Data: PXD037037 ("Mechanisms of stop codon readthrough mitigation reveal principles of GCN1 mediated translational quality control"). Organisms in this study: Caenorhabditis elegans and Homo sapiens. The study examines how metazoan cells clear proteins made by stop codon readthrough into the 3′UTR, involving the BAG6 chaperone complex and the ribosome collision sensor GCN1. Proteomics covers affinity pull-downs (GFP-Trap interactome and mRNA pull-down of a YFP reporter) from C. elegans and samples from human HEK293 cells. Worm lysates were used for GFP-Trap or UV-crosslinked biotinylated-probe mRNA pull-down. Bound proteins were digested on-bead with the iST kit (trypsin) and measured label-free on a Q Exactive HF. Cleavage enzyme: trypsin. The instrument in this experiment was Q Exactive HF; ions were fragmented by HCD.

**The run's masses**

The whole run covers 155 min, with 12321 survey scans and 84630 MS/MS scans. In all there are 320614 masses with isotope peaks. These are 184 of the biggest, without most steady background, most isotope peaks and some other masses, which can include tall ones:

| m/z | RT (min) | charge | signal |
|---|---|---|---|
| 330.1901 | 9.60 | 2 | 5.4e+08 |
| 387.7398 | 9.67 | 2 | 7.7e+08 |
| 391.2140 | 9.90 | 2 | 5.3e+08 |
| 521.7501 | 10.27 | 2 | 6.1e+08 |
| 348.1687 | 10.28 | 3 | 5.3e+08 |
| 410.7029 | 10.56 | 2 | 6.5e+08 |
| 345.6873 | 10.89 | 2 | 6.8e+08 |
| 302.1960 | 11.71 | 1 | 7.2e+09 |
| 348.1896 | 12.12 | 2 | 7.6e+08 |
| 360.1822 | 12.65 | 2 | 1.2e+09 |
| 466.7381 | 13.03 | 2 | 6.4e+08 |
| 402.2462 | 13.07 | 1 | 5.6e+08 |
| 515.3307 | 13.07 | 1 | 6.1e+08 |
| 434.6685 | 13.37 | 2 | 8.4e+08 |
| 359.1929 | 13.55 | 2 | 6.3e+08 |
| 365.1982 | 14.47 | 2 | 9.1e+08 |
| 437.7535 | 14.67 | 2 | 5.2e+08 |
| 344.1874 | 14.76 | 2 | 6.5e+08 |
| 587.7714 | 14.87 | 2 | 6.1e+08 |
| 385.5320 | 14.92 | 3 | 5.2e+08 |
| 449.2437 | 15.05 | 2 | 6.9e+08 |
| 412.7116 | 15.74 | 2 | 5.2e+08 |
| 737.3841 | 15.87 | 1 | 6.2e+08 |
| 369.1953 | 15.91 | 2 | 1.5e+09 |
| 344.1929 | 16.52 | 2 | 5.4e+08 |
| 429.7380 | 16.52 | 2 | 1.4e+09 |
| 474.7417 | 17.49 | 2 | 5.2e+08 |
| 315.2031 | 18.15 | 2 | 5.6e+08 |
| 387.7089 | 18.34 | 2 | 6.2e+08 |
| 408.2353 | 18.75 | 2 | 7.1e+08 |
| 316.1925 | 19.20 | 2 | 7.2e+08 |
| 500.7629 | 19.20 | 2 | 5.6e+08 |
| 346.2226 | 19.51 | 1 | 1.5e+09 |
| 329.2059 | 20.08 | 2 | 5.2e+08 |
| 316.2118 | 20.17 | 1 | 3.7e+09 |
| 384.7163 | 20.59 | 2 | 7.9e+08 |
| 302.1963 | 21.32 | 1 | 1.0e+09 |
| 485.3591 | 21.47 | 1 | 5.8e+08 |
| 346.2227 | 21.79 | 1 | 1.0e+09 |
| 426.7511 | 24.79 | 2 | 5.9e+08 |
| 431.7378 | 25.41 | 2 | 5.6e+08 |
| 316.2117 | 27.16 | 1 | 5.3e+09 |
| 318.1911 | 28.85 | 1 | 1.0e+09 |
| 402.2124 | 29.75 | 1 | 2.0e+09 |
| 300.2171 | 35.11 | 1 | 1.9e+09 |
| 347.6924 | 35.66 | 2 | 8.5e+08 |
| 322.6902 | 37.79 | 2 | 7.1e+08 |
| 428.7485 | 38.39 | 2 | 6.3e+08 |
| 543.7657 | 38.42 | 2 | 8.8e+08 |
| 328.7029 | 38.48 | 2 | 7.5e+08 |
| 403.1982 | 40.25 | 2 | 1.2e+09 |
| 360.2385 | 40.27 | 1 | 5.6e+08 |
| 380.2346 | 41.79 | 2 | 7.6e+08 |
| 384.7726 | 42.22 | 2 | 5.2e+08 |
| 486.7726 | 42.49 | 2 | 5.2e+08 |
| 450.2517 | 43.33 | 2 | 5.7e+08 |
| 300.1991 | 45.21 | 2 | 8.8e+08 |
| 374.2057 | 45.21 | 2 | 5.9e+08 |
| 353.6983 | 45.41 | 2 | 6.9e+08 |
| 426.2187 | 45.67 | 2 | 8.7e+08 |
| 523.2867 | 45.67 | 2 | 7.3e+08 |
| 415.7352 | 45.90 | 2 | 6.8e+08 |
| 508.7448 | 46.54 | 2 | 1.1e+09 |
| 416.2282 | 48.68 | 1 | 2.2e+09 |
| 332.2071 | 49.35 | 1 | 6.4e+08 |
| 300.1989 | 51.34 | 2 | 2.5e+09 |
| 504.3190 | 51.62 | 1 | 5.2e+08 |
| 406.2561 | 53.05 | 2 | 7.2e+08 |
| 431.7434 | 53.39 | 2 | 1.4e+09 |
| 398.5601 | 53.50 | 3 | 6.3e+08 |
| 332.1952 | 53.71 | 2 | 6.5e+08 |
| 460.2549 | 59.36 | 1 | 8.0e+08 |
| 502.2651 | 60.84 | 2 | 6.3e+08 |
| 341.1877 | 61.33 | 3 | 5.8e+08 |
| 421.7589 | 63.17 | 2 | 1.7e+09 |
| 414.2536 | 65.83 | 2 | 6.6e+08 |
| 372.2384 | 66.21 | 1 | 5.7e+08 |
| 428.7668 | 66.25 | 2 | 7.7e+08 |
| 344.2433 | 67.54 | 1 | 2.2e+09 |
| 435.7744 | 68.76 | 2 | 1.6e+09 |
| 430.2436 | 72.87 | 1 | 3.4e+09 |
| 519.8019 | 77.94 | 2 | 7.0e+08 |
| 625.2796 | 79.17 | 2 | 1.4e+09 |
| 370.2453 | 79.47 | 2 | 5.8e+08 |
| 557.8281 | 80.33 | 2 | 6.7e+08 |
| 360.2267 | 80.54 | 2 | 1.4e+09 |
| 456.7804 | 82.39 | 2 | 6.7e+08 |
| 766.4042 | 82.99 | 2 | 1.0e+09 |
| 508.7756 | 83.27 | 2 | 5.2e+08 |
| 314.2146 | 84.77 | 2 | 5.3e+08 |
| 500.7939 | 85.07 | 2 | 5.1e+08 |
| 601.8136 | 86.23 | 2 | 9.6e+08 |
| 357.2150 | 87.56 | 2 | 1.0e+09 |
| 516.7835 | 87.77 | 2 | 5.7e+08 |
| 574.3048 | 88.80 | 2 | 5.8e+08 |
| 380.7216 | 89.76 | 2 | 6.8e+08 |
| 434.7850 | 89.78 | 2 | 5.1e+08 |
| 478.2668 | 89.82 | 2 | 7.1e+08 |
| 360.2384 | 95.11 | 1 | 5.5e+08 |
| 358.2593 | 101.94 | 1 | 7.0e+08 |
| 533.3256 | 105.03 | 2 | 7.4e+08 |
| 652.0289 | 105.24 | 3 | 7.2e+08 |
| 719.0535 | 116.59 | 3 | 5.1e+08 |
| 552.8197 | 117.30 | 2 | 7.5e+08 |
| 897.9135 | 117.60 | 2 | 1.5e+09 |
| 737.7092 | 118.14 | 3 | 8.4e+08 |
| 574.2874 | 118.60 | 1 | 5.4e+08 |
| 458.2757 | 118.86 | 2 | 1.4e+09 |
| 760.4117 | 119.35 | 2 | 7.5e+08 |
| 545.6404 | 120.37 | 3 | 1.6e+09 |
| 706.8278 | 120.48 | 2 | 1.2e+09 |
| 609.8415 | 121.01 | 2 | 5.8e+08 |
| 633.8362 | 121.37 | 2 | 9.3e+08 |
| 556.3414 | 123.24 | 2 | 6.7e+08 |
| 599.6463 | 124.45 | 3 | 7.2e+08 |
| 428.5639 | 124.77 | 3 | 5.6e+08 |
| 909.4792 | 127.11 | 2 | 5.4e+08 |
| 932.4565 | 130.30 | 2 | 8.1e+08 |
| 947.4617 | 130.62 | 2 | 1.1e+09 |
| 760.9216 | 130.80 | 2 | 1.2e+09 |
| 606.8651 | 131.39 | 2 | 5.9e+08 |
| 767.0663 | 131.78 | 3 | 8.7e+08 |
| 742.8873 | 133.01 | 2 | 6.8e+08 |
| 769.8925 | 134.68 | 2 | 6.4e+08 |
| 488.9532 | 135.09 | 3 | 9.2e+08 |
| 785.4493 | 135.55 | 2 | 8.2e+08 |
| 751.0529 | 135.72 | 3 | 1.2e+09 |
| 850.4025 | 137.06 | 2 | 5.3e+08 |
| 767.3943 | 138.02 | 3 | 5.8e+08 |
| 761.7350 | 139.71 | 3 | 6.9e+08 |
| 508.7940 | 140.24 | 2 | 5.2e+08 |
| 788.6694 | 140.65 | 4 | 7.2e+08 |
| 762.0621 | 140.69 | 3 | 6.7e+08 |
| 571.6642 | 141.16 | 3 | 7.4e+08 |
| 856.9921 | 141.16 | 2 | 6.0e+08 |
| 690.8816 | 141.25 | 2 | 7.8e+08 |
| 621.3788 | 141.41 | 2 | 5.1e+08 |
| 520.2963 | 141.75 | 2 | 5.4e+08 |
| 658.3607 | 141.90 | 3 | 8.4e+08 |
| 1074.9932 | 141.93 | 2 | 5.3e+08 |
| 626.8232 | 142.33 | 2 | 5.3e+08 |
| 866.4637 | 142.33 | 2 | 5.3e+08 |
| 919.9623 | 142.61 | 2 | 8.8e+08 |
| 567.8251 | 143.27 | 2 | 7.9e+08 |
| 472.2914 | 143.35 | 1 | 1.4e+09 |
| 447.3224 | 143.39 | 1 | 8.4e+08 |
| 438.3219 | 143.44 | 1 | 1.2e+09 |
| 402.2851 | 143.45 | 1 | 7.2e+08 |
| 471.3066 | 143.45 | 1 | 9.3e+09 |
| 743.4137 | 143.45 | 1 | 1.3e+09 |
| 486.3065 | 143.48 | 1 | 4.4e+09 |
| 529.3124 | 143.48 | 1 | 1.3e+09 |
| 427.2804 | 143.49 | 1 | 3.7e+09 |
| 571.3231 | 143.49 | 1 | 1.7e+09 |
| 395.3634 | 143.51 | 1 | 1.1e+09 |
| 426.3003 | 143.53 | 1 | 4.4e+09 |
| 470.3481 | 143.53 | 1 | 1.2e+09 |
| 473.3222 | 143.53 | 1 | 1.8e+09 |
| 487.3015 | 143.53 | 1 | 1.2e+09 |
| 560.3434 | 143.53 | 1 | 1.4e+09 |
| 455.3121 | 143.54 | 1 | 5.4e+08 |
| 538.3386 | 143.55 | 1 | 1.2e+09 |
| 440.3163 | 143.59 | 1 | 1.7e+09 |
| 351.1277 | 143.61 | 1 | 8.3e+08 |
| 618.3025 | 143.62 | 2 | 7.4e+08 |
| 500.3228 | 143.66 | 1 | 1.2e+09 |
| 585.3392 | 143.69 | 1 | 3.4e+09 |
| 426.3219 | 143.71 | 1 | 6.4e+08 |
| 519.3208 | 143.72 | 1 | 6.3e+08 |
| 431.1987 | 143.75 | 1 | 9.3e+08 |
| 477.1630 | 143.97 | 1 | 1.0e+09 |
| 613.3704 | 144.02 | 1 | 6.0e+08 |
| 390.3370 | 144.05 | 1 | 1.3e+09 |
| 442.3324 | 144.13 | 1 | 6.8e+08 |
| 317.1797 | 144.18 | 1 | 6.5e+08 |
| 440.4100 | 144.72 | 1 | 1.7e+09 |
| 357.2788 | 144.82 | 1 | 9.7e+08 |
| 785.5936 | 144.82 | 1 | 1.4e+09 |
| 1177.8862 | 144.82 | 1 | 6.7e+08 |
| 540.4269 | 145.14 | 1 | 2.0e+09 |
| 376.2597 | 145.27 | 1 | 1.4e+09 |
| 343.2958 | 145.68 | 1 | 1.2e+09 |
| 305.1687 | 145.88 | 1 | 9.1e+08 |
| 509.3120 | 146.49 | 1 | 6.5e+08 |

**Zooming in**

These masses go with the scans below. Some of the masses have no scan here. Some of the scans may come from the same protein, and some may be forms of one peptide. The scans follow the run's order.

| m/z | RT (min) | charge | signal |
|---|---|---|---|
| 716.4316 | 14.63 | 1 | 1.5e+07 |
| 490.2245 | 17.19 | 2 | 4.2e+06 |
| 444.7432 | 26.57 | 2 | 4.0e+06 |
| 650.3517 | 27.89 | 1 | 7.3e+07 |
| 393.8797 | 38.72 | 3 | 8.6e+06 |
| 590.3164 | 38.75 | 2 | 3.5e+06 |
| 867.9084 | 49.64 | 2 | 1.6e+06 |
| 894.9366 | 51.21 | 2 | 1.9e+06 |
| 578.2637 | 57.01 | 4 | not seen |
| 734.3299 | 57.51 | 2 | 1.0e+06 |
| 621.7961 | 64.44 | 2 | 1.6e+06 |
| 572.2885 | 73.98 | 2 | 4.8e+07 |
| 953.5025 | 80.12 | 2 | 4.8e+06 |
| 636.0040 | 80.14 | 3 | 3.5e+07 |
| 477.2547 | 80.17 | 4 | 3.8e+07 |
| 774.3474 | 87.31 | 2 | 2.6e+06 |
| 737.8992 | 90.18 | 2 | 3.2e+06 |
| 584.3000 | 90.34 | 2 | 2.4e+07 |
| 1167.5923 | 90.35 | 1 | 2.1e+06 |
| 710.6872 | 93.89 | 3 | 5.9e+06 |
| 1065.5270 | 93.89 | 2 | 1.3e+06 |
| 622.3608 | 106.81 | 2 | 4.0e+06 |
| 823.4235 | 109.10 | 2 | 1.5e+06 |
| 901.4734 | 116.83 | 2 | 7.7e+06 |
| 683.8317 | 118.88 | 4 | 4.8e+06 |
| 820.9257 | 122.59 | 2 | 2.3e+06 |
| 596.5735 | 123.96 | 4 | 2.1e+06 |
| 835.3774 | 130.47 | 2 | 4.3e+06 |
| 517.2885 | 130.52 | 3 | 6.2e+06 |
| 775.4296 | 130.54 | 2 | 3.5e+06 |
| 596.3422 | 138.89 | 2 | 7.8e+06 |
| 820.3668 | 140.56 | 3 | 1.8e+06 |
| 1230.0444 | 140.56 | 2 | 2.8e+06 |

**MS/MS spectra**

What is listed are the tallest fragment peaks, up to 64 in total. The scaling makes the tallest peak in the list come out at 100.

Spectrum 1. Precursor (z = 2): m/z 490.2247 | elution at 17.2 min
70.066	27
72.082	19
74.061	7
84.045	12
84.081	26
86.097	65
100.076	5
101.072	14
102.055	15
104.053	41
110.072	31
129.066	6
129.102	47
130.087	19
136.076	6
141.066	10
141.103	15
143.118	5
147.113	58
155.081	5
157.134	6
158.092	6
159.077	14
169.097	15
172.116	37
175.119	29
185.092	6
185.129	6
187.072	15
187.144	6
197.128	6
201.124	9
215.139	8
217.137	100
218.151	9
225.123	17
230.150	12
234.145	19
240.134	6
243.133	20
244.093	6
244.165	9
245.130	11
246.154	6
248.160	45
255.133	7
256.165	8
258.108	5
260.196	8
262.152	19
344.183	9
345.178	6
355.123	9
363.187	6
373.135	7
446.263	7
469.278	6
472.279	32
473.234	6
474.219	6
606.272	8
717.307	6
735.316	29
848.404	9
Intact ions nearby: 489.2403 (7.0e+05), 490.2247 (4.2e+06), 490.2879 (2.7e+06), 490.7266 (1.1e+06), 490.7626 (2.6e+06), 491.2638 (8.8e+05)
Best candidate: MIEDQESK
Assignment confidence: confident, 99%
Other contenders: none in contention
Ion assignments: imm. E-H2O (84.045); imm. K-NH3 (84.081); imm. L/I (86.097); imm. Q (101.072); imm. E (102.055); imm. M (104.053); y1-H2O (129.102); y1-NH3 (130.087); y1 (147.113); a2 (217.137); y2 (234.145); b2 (245.130); y3-H2O (345.178); int. EDQ-H2O (355.123); y3 (363.187); int. EDQ (373.135); y4-H2O (473.234); y4-NH3 (474.219); y5 (606.272); y6-H2O (717.307); y6 (735.316); y7 (848.404)

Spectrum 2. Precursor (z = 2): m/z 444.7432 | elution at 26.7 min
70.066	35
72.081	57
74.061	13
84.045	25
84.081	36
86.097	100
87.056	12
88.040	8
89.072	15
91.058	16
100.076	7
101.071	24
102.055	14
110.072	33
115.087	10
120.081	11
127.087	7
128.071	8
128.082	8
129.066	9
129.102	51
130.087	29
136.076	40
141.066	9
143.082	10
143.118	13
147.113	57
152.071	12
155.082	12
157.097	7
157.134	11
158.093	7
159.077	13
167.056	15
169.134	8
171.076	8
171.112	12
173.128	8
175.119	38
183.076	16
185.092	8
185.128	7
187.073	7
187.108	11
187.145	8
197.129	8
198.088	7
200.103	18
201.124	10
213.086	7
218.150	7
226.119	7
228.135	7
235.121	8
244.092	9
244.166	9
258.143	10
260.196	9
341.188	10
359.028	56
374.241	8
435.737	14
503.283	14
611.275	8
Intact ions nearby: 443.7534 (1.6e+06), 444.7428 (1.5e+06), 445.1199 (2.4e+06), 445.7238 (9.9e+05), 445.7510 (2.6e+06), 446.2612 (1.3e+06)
Best candidate: QSAVENLK
Assignment confidence: likely, 70%
Other contenders: another sequence or form, unlikely, 30%
Ion assignments: imm. V (72.081); imm. E-H2O (84.045); imm. K-NH3 (84.081); imm. L/I (86.097); imm. N (87.056); a1 (101.071); imm. E (102.055); y1-H2O (129.102); y1-NH3 (130.087); y1 (147.113); b2-H2O (198.088); int. SAV (258.143); y2 (260.196); y3 (374.241); p-H2O 2+ (435.737); y4 (503.283); b6-H2O (611.275)

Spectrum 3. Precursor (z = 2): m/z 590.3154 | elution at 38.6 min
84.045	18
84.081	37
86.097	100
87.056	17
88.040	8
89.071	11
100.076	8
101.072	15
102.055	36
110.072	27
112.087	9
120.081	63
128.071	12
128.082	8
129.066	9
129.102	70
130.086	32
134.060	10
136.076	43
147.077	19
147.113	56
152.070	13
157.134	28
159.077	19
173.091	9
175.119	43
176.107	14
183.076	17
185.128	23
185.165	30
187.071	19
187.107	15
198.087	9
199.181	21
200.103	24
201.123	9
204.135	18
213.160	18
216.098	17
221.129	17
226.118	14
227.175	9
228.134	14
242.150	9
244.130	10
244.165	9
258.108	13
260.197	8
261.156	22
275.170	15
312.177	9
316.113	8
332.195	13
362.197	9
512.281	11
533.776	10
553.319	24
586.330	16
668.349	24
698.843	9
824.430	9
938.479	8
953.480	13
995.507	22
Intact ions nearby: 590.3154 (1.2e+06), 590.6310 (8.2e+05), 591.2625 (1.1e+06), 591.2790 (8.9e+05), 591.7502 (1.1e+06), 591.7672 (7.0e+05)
Best candidate: LAGGGGVDGAIHR
Assignment confidence: confident, 99%
Other contenders: none in contention
Ion assignments: imm. L/I (86.097); imm. D (88.040); imm. H (110.072); imm. R-NH3 (112.087); a2 (157.134); y1 (175.119); b2 (185.128); b3 (242.150); y2 (312.177); b7 (512.281); y12 2+ (533.776); y5 (553.319); y6 (668.349); y8 (824.430); y10 (938.479); y11 (995.507)

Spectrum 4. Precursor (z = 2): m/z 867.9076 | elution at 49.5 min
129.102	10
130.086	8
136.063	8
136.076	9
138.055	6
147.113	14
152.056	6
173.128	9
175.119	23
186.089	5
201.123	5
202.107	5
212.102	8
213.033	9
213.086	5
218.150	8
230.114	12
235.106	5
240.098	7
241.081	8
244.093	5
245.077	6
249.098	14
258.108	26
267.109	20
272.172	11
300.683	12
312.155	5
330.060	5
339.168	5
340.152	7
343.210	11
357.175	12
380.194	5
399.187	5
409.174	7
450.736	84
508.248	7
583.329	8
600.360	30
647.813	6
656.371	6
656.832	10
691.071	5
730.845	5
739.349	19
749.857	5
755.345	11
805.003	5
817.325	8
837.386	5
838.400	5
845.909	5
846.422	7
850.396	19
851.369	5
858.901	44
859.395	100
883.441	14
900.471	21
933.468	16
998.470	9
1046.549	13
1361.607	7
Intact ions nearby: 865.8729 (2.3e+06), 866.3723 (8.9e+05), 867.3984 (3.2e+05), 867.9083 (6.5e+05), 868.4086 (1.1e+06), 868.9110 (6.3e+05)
Best candidate: QEVSFEDGQDTRAPR
Assignment confidence: confident, 99%
Other contenders: none in contention
Ion assignments: y1 (175.119); int. GQ (186.089); a2 (230.114); int. SF (235.106); b2-H2O (240.098); b2-NH3 (241.081); int. QD (244.093); int. ED (245.077); b2 (258.108); y2 (272.172); b3-H2O (339.168); b3-NH3 (340.152); y3 (343.210); b3 (357.175); y8 2+ (450.736); y9 2+ (508.248); y5-NH3 (583.329); y5 (600.360); y13-NH3 2+ (730.845); y13 2+ (739.349); b7-H2O (817.325); p-H2O 2+ (858.901); p-NH3 2+ (859.395); y8-NH3 (883.441); y8 (900.471); y9-NH3 (998.470); y12-NH3 (1361.607)

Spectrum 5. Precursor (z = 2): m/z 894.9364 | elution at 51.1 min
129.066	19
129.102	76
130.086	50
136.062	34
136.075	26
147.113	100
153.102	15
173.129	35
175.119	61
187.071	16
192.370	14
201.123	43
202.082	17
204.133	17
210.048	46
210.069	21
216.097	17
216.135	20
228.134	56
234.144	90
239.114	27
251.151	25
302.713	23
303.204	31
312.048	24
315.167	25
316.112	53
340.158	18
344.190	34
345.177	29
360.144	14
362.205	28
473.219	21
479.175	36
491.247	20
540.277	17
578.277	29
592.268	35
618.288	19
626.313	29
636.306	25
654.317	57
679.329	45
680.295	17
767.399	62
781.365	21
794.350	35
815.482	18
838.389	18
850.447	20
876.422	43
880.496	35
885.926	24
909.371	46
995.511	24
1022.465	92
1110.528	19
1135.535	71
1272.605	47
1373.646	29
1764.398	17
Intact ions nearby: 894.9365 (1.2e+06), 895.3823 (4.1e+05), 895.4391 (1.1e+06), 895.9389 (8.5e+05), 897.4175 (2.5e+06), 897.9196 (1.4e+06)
Best candidate: LNSTTHLIDDTSEQSK
Assignment confidence: confident, 99%
Other contenders: none in contention
Ion assignments: y1-H2O (129.102); y1-NH3 (130.086); y1 (147.113); int. NS (202.082); int. QS (216.097); y2-H2O (216.135); b2 (228.134); y2 (234.144); int. TH (239.114); int. HL (251.151); b3 (315.167); int. TTH (340.158); y3-H2O (344.190); y3-NH3 (345.177); y3 (362.205); y4 (491.247); y5 (578.277); b6-H2O (636.306); b6 (654.317); y6 (679.329); b7 (767.399); y14 2+ (781.365); y7 (794.350); y15 2+ (838.389); b8 (880.496); p-H2O 2+ (885.926); y8 (909.371); b9 (995.511); y9 (1022.465); b10 (1110.528); y10 (1135.535); y11 (1272.605); y12 (1373.646)

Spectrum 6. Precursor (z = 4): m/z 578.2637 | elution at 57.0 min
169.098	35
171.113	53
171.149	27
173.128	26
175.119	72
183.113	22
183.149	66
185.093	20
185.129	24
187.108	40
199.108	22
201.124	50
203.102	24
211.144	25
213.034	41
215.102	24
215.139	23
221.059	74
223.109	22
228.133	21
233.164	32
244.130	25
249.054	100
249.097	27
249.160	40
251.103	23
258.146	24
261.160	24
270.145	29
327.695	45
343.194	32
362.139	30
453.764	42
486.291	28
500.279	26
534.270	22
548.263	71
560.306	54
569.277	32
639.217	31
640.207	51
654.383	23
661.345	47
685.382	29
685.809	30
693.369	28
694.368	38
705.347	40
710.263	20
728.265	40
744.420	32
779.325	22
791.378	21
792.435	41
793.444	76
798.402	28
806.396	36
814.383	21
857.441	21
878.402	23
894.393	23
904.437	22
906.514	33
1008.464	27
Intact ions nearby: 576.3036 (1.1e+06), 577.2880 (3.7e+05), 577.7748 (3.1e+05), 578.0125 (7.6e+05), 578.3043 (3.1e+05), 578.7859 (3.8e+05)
Best candidate: QHEM[Oxidation]DAPINDQNTHLANMGR picked at isotope +2
Assignment confidence: probable, 85%
Other contenders: another sequence or form, unlikely, 15%
Ion assignments: y1 (175.119); b2-NH3 (249.097); y5 (548.263); b5-H2O (639.217); b5-NH3 (640.207); y6 (661.345); y12 2+ (685.809); b6-H2O (710.263); b6 (728.265); y7 (798.402)

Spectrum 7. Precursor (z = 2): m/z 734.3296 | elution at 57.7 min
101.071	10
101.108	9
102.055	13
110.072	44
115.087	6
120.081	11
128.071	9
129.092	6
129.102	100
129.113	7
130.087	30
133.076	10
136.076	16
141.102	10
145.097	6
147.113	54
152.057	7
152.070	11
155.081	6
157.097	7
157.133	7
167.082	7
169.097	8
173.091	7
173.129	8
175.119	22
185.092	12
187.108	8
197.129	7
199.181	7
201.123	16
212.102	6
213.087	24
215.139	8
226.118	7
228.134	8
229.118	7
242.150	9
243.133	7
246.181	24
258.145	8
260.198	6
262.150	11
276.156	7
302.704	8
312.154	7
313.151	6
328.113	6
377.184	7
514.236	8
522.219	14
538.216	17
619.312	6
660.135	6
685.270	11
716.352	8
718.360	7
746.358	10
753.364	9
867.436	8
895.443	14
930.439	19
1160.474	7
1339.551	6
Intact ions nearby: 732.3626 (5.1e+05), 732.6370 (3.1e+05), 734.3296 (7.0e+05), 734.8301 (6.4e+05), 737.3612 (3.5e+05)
Best candidate: not identified

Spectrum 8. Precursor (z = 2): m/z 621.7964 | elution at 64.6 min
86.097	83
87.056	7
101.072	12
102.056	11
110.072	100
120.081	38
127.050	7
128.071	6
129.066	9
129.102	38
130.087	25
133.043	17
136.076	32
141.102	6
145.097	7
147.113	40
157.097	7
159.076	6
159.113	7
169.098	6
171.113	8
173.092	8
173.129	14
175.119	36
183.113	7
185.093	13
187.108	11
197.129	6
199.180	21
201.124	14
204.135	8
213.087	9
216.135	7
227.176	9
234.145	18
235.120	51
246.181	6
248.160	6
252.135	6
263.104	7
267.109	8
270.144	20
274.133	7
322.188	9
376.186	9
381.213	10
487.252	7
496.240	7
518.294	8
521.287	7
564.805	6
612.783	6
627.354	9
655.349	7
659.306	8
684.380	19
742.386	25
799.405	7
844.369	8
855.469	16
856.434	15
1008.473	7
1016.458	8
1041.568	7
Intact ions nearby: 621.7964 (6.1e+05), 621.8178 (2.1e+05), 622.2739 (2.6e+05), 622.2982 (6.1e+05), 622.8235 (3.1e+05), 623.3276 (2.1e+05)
Best candidate: HPSYVYDFSK
Assignment confidence: confident, 99%
Other contenders: none in contention
Ion assignments: imm. H (110.072); imm. F (120.081); y1-H2O (129.102); y1-NH3 (130.087); imm. Y (136.076); y1 (147.113); y2-H2O (216.135); y2 (234.145); b2 (235.120); y3 (381.213); y4 (496.240); p-H2O 2+ (612.783); y5 (659.306); b7-H2O (844.369); y8 (1008.473)

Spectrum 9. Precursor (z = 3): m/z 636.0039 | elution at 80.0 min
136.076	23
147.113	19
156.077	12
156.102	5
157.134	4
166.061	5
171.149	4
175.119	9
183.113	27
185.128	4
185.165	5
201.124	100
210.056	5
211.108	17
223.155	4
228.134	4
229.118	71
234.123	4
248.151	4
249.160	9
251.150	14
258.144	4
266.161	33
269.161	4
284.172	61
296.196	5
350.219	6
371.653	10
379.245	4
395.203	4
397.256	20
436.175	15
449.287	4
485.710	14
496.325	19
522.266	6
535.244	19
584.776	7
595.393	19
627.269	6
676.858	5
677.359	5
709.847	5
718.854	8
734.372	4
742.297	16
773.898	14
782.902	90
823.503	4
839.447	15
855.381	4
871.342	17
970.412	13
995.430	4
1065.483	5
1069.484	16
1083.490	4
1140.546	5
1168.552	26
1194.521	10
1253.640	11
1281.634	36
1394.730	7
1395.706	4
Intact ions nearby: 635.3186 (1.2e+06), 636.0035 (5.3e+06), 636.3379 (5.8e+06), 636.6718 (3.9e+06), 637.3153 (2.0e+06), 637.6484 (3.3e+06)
Best candidate: EVIPDREEDEVVVIHK
Assignment confidence: confident, 99%
Other contenders: none in contention
Ion assignments: y1 (147.113); a2 (201.124); b2-H2O (211.108); int. IH-CO (223.155); b2 (229.118); int. IH (251.150); y2-H2O (266.161); y2 (284.172); int. VIH (350.219); y3-H2O (379.245); y3 (397.256); int. VVIH (449.287); y4 (496.325); y13 3+ (522.266); y5 (595.393); int. PDREE (627.269); y11 2+ (676.858); y11 2+ M+1 (677.359); y12 2+ (734.372); int. PDREED (742.297); y13-H2O 2+ (773.898); y13 2+ (782.902); y7 (823.503); y14 2+ (839.447); b9-H2O (1065.483); b9 (1083.490); b10-H2O (1194.521)

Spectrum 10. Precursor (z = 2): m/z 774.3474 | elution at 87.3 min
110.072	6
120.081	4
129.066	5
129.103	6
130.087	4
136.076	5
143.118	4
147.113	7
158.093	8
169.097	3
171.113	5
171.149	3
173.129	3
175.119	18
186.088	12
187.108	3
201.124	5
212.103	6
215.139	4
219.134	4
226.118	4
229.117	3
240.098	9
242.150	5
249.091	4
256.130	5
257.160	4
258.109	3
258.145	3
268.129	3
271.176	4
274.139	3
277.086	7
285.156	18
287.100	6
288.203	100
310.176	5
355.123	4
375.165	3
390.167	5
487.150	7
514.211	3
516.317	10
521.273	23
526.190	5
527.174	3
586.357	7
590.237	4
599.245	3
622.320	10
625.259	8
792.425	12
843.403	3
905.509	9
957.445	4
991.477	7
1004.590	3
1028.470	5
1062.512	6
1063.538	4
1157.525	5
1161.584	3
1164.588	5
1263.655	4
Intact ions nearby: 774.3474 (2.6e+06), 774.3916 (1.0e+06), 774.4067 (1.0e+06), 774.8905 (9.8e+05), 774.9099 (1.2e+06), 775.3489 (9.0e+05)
Best candidate: M[Oxidation]EIEANAAFESYR picked at isotope +1
Assignment confidence: likely, 75%
Other contenders: another sequence or form, unlikely, 25%
Ion assignments: imm. F (120.081); imm. Y (136.076); y1-NH3 (158.093); y1 (175.119); a2 (249.091); b2 (277.086); b3 (390.167); y7 (843.403); y8 (957.445); y9 (1028.470); y10 (1157.525)

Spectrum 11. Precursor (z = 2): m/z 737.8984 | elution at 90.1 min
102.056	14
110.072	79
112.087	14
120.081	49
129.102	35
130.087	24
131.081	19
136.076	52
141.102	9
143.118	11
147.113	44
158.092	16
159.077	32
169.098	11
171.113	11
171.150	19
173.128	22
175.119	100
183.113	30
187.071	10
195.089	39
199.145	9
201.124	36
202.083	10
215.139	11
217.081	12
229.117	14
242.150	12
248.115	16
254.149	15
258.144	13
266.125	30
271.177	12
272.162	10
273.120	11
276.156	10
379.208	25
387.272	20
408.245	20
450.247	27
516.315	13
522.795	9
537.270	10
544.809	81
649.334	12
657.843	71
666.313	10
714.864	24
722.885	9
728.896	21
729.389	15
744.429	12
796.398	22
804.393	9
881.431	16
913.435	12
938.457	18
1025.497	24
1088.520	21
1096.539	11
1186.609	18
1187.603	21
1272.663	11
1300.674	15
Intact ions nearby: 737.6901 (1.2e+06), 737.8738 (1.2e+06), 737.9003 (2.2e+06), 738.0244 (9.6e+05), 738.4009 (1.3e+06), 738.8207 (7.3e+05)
Best candidate: SALDTSRVEEVIR
Assignment confidence: confident, 99%
Other contenders: none in contention
Ion assignments: imm. E (102.056); imm. R-NH3 (112.087); a2 (131.081); y1-NH3 (158.092); b2 (159.077); y1 (175.119); b3-H2O (254.149); y2-NH3 (271.177); b3 (272.162); y3 (387.272); y4 (516.315); y9 2+ (544.809); p-H2O 2+ (728.896); p-NH3 2+ (729.389); y6 (744.429); b10 (1088.520); y10-NH3 (1186.609); b11 (1187.603); b12 (1300.674)

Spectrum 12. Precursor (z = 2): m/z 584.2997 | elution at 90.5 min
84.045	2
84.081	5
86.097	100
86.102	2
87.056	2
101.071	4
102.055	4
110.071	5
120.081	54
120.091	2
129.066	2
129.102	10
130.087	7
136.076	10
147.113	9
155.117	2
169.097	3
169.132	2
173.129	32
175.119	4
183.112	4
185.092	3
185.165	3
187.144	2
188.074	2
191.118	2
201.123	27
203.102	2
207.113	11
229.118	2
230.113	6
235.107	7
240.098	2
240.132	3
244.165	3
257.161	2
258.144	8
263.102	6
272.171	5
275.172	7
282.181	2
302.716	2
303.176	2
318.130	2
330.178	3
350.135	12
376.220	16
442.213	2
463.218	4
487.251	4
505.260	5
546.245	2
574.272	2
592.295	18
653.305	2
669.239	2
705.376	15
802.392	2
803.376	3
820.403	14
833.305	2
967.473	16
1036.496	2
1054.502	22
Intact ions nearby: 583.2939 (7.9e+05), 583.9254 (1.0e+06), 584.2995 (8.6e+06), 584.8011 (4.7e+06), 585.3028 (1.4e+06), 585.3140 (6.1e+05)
Best candidate: ISFDLSETQK
Assignment confidence: confident, 99%
Other contenders: none in contention
Ion assignments: imm. E-H2O (84.045); imm. K-NH3 (84.081); imm. L/I (86.097); imm. Q (101.071); imm. E (102.055); imm. F (120.081); y1-H2O (129.102); y1-NH3 (130.087); y1 (147.113); a2 (173.129); b2-H2O (183.112); b2 (201.123); int. SF-CO (207.113); int. DL (229.118); int. TQ (230.113); int. SF (235.107); y2-H2O (257.161); y2-NH3 (258.144); int. FD (263.102); y2 (275.172); int. SET (318.130); b3-H2O (330.178); int. SFD (350.135); y3 (376.220); b4 (463.218); y4-H2O (487.251); y4 (505.260); y5 (592.295); y6 (705.376); y7-H2O (802.392); y7-NH3 (803.376); y7 (820.403); y8 (967.473); y9-H2O (1036.496); y9 (1054.502)

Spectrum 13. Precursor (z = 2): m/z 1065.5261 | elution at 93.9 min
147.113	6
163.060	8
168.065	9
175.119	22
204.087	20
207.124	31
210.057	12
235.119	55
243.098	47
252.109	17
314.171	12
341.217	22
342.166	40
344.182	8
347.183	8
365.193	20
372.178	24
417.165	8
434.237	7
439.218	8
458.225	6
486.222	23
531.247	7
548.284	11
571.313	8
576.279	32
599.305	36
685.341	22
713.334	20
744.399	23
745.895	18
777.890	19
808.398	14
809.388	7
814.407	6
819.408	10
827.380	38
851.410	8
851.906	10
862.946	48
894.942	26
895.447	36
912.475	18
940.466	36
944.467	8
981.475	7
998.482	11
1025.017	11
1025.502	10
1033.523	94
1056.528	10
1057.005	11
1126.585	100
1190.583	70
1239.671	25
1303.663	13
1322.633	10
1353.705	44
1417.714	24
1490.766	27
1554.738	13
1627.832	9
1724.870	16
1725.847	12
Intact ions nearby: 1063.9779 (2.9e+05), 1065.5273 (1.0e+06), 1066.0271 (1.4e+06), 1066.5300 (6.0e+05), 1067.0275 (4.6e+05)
Best candidate: [Acetyl]-AEVPHHNIPAVDM[Oxidation]LNATSR
Assignment confidence: confident, 99%
Other contenders: none in contention
Ion assignments: y1 (175.119); b2 (243.098); a3 (314.171); b3 (342.166); int. HNI (365.193); int. PHH (372.178); y4 (434.237); b4 (439.218); int. PHHN (486.222); y5-NH3 (531.247); y5 (548.284); b5 (576.279); int. PHHNI (599.305); a6 (685.341); b6 (713.334); y7-CH4SO (744.399); y14 2+ (777.890); y7 (808.398); b7 (827.380); y16-CH4SO 2+ (862.946); y16 2+ (894.942); y16 2+ M+1 (895.447); y17-CH4SO 2+ (912.475); b8 (940.466); y17 2+ (944.467); p-CH4SO 2+ (1033.523); p-H2O 2+ (1056.528); p-NH3 2+ (1057.005); y11-CH4SO (1126.585); y11 (1190.583); y12-CH4SO (1239.671); y12 (1303.663); b12 (1322.633); y13-CH4SO (1353.705); y13 (1417.714); y14-CH4SO (1490.766); y15-CH4SO (1627.832)

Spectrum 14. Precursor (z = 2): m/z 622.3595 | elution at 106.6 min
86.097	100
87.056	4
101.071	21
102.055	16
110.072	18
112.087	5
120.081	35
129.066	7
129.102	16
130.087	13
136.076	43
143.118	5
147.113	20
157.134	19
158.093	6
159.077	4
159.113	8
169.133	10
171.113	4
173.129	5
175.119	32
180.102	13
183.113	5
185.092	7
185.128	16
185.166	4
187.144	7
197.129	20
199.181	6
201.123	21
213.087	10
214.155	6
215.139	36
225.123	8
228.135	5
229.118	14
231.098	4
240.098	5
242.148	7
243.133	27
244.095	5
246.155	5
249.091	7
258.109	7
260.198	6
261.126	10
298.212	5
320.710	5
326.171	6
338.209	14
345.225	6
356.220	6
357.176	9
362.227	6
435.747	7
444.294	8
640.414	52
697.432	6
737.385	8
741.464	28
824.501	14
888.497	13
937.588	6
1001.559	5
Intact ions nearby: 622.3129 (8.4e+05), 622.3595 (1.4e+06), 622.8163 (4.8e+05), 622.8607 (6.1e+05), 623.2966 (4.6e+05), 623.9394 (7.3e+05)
Best candidate: ELLM[Oxidation]TPVVVAR
Assignment confidence: confident, 99%
Other contenders: none in contention
Ion assignments: imm. L/I (86.097); a1 (102.055); imm. R-NH3 (112.087); int. VA-CO (143.118); y1-NH3 (158.093); int. PV-CO (169.133); int. VA (171.113); y1 (175.119); int. PV (197.129); a2 (215.139); b2-H2O (225.123); b2 (243.133); y2 (246.155); int. M[Oxidation]T (249.091); int. LM[Oxidation] (261.126); int. VVV (298.212); y6 2+ (320.710); b3-H2O (338.209); y3 (345.225); b3 (356.220); y7-H2O 2+ (362.227); y8-H2O 2+ (435.747); y4 (444.294); y6 (640.414); y7 (741.464); y8-CH4SO (824.501); y8 (888.497); y9-CH4SO (937.588)

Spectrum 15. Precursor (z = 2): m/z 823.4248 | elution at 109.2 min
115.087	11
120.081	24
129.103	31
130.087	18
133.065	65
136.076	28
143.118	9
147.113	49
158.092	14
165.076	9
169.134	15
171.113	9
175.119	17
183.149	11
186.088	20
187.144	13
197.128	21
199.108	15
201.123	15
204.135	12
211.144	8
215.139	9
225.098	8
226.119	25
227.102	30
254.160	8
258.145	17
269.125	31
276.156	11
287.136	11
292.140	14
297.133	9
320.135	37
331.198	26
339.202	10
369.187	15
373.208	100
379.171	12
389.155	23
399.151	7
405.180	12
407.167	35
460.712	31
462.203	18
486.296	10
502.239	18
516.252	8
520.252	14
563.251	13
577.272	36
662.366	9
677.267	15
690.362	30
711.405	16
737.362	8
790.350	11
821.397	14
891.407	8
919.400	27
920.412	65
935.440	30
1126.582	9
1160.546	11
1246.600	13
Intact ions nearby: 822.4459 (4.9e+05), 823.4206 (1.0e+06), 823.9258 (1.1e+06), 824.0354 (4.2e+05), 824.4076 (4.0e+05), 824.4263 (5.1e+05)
Best candidate: [Gln->pyro-Glu]-QAHSLGLMNPQIPEK
Assignment confidence: confident, 99%
Other contenders: none in contention
Ion assignments: y1-H2O (129.103); y1-NH3 (130.087); y1 (147.113); y2-H2O (258.145); y2 (276.156); a3 (292.140); b3 (320.135); int. PQI (339.202); y3 (373.208); a4 (379.171); b4-H2O (389.155); b4 (407.167); y4 (486.296); b5-H2O (502.239); b5 (520.252); b6 (577.272); a7 (662.366); b7 (690.362); y6 (711.405); b8 (821.397); b9 (935.440); b11 (1160.546)

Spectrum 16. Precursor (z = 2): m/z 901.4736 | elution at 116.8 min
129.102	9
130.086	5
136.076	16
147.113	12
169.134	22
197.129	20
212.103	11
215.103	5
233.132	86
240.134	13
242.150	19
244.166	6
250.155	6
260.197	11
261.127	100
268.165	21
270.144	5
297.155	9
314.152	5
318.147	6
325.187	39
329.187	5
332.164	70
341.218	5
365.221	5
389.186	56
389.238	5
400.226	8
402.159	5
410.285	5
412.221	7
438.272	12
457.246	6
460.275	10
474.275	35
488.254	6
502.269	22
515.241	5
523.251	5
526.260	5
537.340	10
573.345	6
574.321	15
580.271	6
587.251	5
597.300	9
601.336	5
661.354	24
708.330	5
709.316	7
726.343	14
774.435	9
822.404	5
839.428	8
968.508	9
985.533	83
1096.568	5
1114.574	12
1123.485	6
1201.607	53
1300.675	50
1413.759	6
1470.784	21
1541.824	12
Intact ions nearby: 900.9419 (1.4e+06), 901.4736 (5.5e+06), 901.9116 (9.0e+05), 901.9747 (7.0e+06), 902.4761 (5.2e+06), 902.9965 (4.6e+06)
Best candidate: M[Oxidation]LAGIVSEPNLSNAEIK
Assignment confidence: confident, 99%
Other contenders: none in contention
Ion assignments: y1-H2O (129.102); y1-NH3 (130.086); y1 (147.113); b2-CH4SO (197.129); int. PN (212.103); a2 (233.132); int. LAG (242.150); y2 (260.197); b2 (261.127); b3-CH4SO (268.165); b3-H2O (314.152); b4-CH4SO (325.187); b3 (332.164); int. AGIV (341.218); b4 (389.186); y3 (389.238); int. SNAE (402.159); int. PNLS (412.221); b5-CH4SO (438.272); y4 (460.275); a5 (474.275); b5 (502.269); int. PNLSN (526.260); b6-CH4SO (537.340); a6 (573.345); y5 (574.321); int. PNLSNA (597.300); b6 (601.336); y6 (661.354); y7 (774.435); y9-NH3 (968.508); y9 (985.533); y10-H2O (1096.568); y10 (1114.574); y11 (1201.607); y12 (1300.675); y13 (1413.759); y14 (1470.784); y15 (1541.824)

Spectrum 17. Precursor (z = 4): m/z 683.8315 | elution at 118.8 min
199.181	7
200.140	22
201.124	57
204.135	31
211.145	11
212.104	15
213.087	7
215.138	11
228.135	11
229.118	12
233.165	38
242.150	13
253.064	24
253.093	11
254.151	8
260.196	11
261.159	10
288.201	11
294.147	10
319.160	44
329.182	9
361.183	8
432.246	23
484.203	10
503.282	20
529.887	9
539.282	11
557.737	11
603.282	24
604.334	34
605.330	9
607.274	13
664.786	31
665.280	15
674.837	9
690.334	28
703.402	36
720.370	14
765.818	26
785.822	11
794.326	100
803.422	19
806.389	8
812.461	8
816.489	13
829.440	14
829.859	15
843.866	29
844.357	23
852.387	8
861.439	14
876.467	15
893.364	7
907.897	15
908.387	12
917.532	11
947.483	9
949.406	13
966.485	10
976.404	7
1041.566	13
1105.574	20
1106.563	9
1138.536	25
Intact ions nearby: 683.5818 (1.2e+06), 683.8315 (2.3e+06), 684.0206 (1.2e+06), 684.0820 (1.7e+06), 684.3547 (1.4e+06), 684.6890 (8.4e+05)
Best candidate: HDEYRHEFVDSDGVQTLVTALN[Deamidated]GK picked at isotope +1
Assignment confidence: probable, 85%
Other contenders: another sequence or form, unlikely, 15%
Ion assignments: int. VQ-CO (200.140); int. VT (201.124); y2 (204.135); int. TL (215.138); int. VQ (228.135); int. LN[Deamidated] (229.118); b2 (253.093); y3 (319.160); int. VQT (329.182); y4 (432.246); b7 2+ (484.203); y5 (503.282); b13 3+ (529.887); b8 2+ (557.737); y6 (604.334); b9 2+ (607.274); b10 2+ (664.786); y7 (703.402); b12 2+ (765.818); b13-NH3 2+ (785.822); b13 2+ (794.326); y8 (816.489); b14 2+ (843.866); b15 2+ (907.897); y9 (917.532); y18 2+ (947.483); b7-H2O (949.406)

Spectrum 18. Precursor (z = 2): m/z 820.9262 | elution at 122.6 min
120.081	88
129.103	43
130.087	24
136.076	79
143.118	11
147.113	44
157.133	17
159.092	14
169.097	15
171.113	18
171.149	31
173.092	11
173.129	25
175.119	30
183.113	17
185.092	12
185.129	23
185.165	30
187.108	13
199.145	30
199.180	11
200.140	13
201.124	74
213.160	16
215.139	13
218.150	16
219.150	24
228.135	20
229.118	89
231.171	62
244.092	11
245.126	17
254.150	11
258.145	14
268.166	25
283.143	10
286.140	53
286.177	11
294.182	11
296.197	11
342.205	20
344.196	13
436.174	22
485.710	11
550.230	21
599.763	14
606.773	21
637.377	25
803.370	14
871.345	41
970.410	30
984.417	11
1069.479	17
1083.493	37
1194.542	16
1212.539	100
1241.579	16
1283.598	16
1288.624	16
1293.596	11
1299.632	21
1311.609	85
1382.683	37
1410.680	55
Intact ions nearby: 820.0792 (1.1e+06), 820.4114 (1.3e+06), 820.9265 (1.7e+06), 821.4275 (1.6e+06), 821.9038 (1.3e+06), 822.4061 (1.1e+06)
Relative to scan 9, this peptide measures about 265.15 Da lighter. Recurring here: that scan's b2 and b9. Moved by the same mass: scan 9's y4 to 231.171 (y2 here).
Best candidate: EVIPDREEDEVVVI
Assignment confidence: likely, 75%
Other contenders: another sequence or form, unlikely, 25%
Ion assignments: a2 (201.124); y2-H2O (213.160); b2 (229.118); y2 (231.171); b3 (342.205); b10 2+ (606.773); b9 (1083.493); b10-H2O (1194.542); b10 (1212.539); b11-H2O (1293.596); y11 (1299.632); b11 (1311.609); a12 (1382.683); b12 (1410.680)

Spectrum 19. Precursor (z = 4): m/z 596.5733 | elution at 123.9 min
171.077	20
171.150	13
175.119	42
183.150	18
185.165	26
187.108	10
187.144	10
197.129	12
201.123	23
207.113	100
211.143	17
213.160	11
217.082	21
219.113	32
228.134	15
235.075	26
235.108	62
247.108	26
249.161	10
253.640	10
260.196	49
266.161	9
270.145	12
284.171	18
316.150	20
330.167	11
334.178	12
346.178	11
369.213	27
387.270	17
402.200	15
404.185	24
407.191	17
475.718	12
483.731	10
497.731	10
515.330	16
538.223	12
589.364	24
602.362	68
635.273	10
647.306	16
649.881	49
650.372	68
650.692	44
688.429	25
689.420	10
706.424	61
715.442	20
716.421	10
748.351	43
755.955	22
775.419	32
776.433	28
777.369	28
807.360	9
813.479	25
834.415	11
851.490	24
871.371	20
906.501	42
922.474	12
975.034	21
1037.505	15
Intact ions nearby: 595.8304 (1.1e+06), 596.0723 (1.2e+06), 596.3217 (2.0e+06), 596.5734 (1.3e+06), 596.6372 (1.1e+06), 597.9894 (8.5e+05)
Best candidate: SM[Oxidation]VVHGEDVIGREQLLSQLVR picked at isotope +2
Assignment confidence: confident, 99%
Other contenders: none in contention
Ion assignments: b2-CH4SO (171.077); y1 (175.119); b2 (235.075); b3-CH4SO (270.145); int. M[Oxidation]VV (346.178); b4-CH4SO (369.213); y3 (387.270); y4 (515.330); y5 (602.362); y11 2+ (649.881); y12 2+ (706.424); y6 (715.442); y13 2+ (755.955); b14 2+ (777.369); b8-CH4SO (807.360); y14 2+ (813.479); b8 (871.371); y16 2+ (906.501); y17 2+ (975.034)

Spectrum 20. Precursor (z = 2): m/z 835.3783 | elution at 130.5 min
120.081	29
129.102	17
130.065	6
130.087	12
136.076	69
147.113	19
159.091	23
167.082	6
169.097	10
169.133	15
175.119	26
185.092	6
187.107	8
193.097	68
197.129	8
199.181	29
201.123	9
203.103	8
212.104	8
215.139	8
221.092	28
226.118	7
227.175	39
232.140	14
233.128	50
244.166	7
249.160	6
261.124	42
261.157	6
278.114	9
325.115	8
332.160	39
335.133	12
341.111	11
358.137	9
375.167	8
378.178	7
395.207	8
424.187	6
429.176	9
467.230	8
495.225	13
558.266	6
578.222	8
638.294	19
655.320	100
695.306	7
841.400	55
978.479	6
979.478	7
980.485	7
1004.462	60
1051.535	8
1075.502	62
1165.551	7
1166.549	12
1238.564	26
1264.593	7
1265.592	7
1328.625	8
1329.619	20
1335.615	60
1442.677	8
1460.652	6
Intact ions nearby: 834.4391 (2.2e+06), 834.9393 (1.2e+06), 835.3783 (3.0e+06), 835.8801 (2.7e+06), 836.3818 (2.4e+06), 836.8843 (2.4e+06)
Best candidate: GYNPYAYWPYYGR
Assignment confidence: confident, 99%
Other contenders: none in contention
Ion assignments: imm. Y (136.076); imm. W (159.091); y1 (175.119); a2 (193.097); int. NP (212.104); b2 (221.092); y2 (232.140); int. PY-CO (233.128); int. PY (261.124); int. YN (278.114); int. PYA (332.160); b3 (335.133); int. YNP (375.167); y3-NH3 (378.178); y3 (395.207); int. PYY (424.187); int. PYAY (495.225); y4 (558.266); b5-NH3 (578.222); y5-NH3 (638.294); y5 (655.320); y6 (841.400); y7 (1004.462); y8 (1075.502); y9 (1238.564); y10 (1335.615)

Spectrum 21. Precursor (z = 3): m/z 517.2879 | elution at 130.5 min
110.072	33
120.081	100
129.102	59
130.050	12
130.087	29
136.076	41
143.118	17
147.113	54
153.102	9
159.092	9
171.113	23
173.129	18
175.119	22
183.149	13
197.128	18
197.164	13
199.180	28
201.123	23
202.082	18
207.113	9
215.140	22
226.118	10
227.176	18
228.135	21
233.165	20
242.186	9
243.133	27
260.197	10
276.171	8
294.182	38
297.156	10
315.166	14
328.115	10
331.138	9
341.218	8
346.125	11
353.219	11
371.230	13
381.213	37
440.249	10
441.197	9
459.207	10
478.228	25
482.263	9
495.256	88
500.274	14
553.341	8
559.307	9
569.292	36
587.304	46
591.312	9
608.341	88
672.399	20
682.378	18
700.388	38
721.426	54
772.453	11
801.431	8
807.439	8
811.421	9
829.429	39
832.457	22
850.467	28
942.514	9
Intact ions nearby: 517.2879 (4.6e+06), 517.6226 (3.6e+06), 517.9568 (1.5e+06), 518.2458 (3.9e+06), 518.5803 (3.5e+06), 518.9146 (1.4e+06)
Best candidate: KLEESLELLNSFK
Assignment confidence: confident, 99%
Other contenders: none in contention
Ion assignments: imm. F (120.081); y1-H2O (129.102); y1-NH3 (130.087); y1 (147.113); int. SL-CO (173.129); int. LL-CO (199.180); int. SL (201.123); int. NS (202.082); int. LE-CO (215.140); int. LL (227.176); int. LN (228.135); b2 (242.186); int. LE (243.133); y2-H2O (276.171); y2 (294.182); int. LNS-H2O (297.156); int. LNS (315.166); int. EES-H2O (328.115); int. LLN (341.218); int. EES (346.125); b3-H2O (353.219); b3 (371.230); y3 (381.213); int. LEES (459.207); y4-NH3 (478.228); b4-H2O (482.263); y4 (495.256); b4 (500.274); a5 (559.307); b5-H2O (569.292); b5 (587.304); y5-NH3 (591.312); y5 (608.341); b6-H2O (682.378); b6 (700.388); y6 (721.426); a7 (801.431); b7-H2O (811.421); b7 (829.429); y7-H2O (832.457); y7 (850.467); b8 (942.514)

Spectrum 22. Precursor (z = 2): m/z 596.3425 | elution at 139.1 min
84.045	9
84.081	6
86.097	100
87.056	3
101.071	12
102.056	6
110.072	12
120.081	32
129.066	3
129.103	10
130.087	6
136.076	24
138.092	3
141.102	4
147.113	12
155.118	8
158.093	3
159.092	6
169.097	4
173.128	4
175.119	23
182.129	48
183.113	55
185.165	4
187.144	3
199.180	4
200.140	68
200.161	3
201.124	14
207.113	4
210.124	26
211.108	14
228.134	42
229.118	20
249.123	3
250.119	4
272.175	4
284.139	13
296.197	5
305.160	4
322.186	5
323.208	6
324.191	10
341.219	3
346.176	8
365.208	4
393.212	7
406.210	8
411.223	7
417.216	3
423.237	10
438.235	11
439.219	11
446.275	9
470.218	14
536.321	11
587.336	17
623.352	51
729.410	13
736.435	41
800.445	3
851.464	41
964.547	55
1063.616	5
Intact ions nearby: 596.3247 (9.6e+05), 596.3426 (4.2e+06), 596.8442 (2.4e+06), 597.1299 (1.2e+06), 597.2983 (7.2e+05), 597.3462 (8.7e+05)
Best candidate: QVLDISITFR
Assignment confidence: confident, 99%
Other contenders: none in contention
Ion assignments: imm. Q-NH3 (84.045); imm. L/I (86.097); a1 (101.071); imm. F (120.081); y1-NH3 (158.093); int. IS-CO (173.128); y1 (175.119); int. IS-H2O (183.113); a2 (200.140); int. IS (201.124); b2-H2O (210.124); b2-NH3 (211.108); b2 (228.134); int. LD (229.118); int. TF (249.123); y2-NH3 (305.160); y2 (322.186); b3-H2O (323.208); b3-NH3 (324.191); b3 (341.219); y3-NH3 (406.210); y3 (423.237); b4-H2O (438.235); b4-NH3 (439.219); y4 (536.321); p-H2O 2+ (587.336); y5 (623.352); y6 (736.435); y7 (851.464); y8 (964.547); y9 (1063.616)

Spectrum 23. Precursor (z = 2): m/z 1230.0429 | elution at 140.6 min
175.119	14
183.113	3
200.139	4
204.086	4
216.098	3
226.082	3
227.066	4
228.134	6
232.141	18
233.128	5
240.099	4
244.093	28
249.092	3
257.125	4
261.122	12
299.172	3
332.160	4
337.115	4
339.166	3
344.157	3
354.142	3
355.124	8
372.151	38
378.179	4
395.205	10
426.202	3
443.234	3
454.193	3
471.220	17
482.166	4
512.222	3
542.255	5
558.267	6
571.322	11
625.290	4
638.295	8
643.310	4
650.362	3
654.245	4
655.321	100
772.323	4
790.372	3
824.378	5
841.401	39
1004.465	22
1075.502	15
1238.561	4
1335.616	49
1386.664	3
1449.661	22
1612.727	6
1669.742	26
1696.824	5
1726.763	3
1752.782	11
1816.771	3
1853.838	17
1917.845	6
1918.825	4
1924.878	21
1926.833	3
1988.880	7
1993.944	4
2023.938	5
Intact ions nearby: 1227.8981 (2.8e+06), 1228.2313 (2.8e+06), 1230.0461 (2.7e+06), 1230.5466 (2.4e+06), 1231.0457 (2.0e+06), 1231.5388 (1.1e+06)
Relative to scan 20, this peptide measures about 789.33 Da heavier. Shared peaks include scan 20's y3, y4, y5, y6, y7, y8, y9 and y10.
Best candidate: DQQVATM[Oxidation]GYNPYAYWPYYGR
Assignment confidence: confident, 99%
Other contenders: none in contention
Ion assignments: y1 (175.119); int. QV-CO (200.139); a2 (216.098); b2-H2O (226.082); b2-NH3 (227.066); int. QV (228.134); y2 (232.141); int. PY-CO (233.128); b2 (244.093); int. TM[Oxidation] (249.092); int. QQ (257.125); int. PY (261.122); int. QVA (299.172); int. PYA (332.160); a3 (344.157); b3-H2O (354.142); b3-NH3 (355.124); b3 (372.151); y3-NH3 (378.179); y3 (395.205); b4-NH3 (454.193); b4 (471.220); b5 (542.255); y4 (558.267); b6-H2O (625.290); y5-NH3 (638.295); b6 (643.310); y5 (655.321); b7-H2O (772.323); y6-NH3 (824.378); y6 (841.401); y7 (1004.465); y8 (1075.502); y9 (1238.561); y10 (1335.616); y11 (1449.661); y12 (1612.727); y13 (1669.742); y14-CH4SO (1752.782); y14 (1816.771); y15-CH4SO (1853.838); y15 (1917.845); y16-CH4SO (1924.878); y16 (1988.880); y17-CH4SO (2023.938)

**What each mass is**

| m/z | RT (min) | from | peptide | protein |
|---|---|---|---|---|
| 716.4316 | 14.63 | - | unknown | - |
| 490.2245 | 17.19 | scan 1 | MIEDQESK | cap-2 |
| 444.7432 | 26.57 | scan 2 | QSAVENLK (uncertain) | hpo-31, if the peptide is right |
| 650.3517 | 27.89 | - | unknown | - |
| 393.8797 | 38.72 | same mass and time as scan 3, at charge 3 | LAGGGGVDGAIHR | Macro domain-containing protein (Q17432) |
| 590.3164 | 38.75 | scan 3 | LAGGGGVDGAIHR | Macro domain-containing protein (Q17432) |
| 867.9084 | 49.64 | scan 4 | QEVSFEDGQDTRAPR | vig-1 |
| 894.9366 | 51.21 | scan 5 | LNSTTHLIDDTSEQSK | cls-2 |
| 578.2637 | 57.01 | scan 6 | QHEM[Oxidation]DAPINDQNTHLANMGR picked at isotope +2 | cap-2 |
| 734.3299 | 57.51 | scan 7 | unknown | - |
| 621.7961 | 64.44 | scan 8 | HPSYVYDFSK | sqv-2 |
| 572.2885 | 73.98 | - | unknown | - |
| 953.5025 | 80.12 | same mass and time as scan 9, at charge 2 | EVIPDREEDEVVVIHK | vig-1 |
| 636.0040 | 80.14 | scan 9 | EVIPDREEDEVVVIHK | vig-1 |
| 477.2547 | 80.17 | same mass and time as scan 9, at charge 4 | EVIPDREEDEVVVIHK | vig-1 |
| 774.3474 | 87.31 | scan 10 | M[Oxidation]EIEANAAFESYR picked at isotope +1 (uncertain) | cap-2, if the peptide is right |
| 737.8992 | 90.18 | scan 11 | SALDTSRVEEVIR | cls-2 |
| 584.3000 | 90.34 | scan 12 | ISFDLSETQK | acdh-10 |
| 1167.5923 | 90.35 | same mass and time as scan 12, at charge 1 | ISFDLSETQK | acdh-10 |
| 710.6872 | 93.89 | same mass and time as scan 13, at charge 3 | [Acetyl]-AEVPHHNIPAVDM[Oxidation]LNATSR | vha-15 |
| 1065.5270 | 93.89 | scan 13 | [Acetyl]-AEVPHHNIPAVDM[Oxidation]LNATSR | vha-15 |
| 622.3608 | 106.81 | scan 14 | ELLM[Oxidation]TPVVVAR | arx-6 |
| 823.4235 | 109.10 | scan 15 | [Gln->pyro-Glu]-QAHSLGLMNPQIPEK | acdh-10 |
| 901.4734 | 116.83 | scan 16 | M[Oxidation]LAGIVSEPNLSNAEIK | cls-2 |
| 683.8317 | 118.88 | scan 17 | HDEYRHEFVDSDGVQTLVTALN[Deamidated]GK picked at isotope +1 | vha-15 |
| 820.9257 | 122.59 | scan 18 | EVIPDREEDEVVVI (uncertain) | vig-1, if the peptide is right |
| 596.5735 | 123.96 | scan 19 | SM[Oxidation]VVHGEDVIGREQLLSQLVR picked at isotope +2 | cls-2 |
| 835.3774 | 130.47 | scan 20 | GYNPYAYWPYYGR | C48E7.1 |
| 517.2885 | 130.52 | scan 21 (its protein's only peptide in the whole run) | KLEESLELLNSFK | sfxn-5 (rests on one peptide) |
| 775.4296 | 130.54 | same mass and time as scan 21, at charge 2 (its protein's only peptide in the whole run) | KLEESLELLNSFK | sfxn-5 (rests on one peptide) |
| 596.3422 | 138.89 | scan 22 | QVLDISITFR | vig-1 |
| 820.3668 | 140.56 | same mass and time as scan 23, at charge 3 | DQQVATM[Oxidation]GYNPYAYWPYYGR | C48E7.1 |
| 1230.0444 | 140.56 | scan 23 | DQQVATM[Oxidation]GYNPYAYWPYYGR | C48E7.1 |

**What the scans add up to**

- Scans 1 and 6: 2 peptides of F-actin-capping protein subunit beta (cap-2, P34686). These scans cover residues 195-222 of its 270 residues. Scan 10 may belong here too.
- Scans 4, 9 and 22: 3 peptides of Hyaluronan/mRNA-binding protein domain-containing protein (vig-1, H2KYR1). These scans cover residues 140-154, 291-306 and 311-320 of its 378 residues. Scan 18 may belong here too.
- Scans 5, 11, 16 and 19: 4 peptides of Protein CLASP-2 (cls-2, P32744). These scans cover residues 69-89, 457-469, 485-501 and 774-789 of its 1020 residues.
- Scans 12 and 15: 2 peptides of Probable medium-chain specific acyl-CoA dehydrogenase 10, mitochondrial (acdh-10, Q22347). These scans cover residues 27-36 and 70-84 of its 417 residues.
- Scans 13 and 17: 2 peptides of Probable V-type proton ATPase subunit H 2 (vha-15, Q22494). These scans cover residues 2-20 and 198-221 of its 470 residues.
- Scans 20 and 23: 2 peptides of Uncharacterized protein (C48E7.1, O02082). These scans cover residues 154-173 of its 174 residues.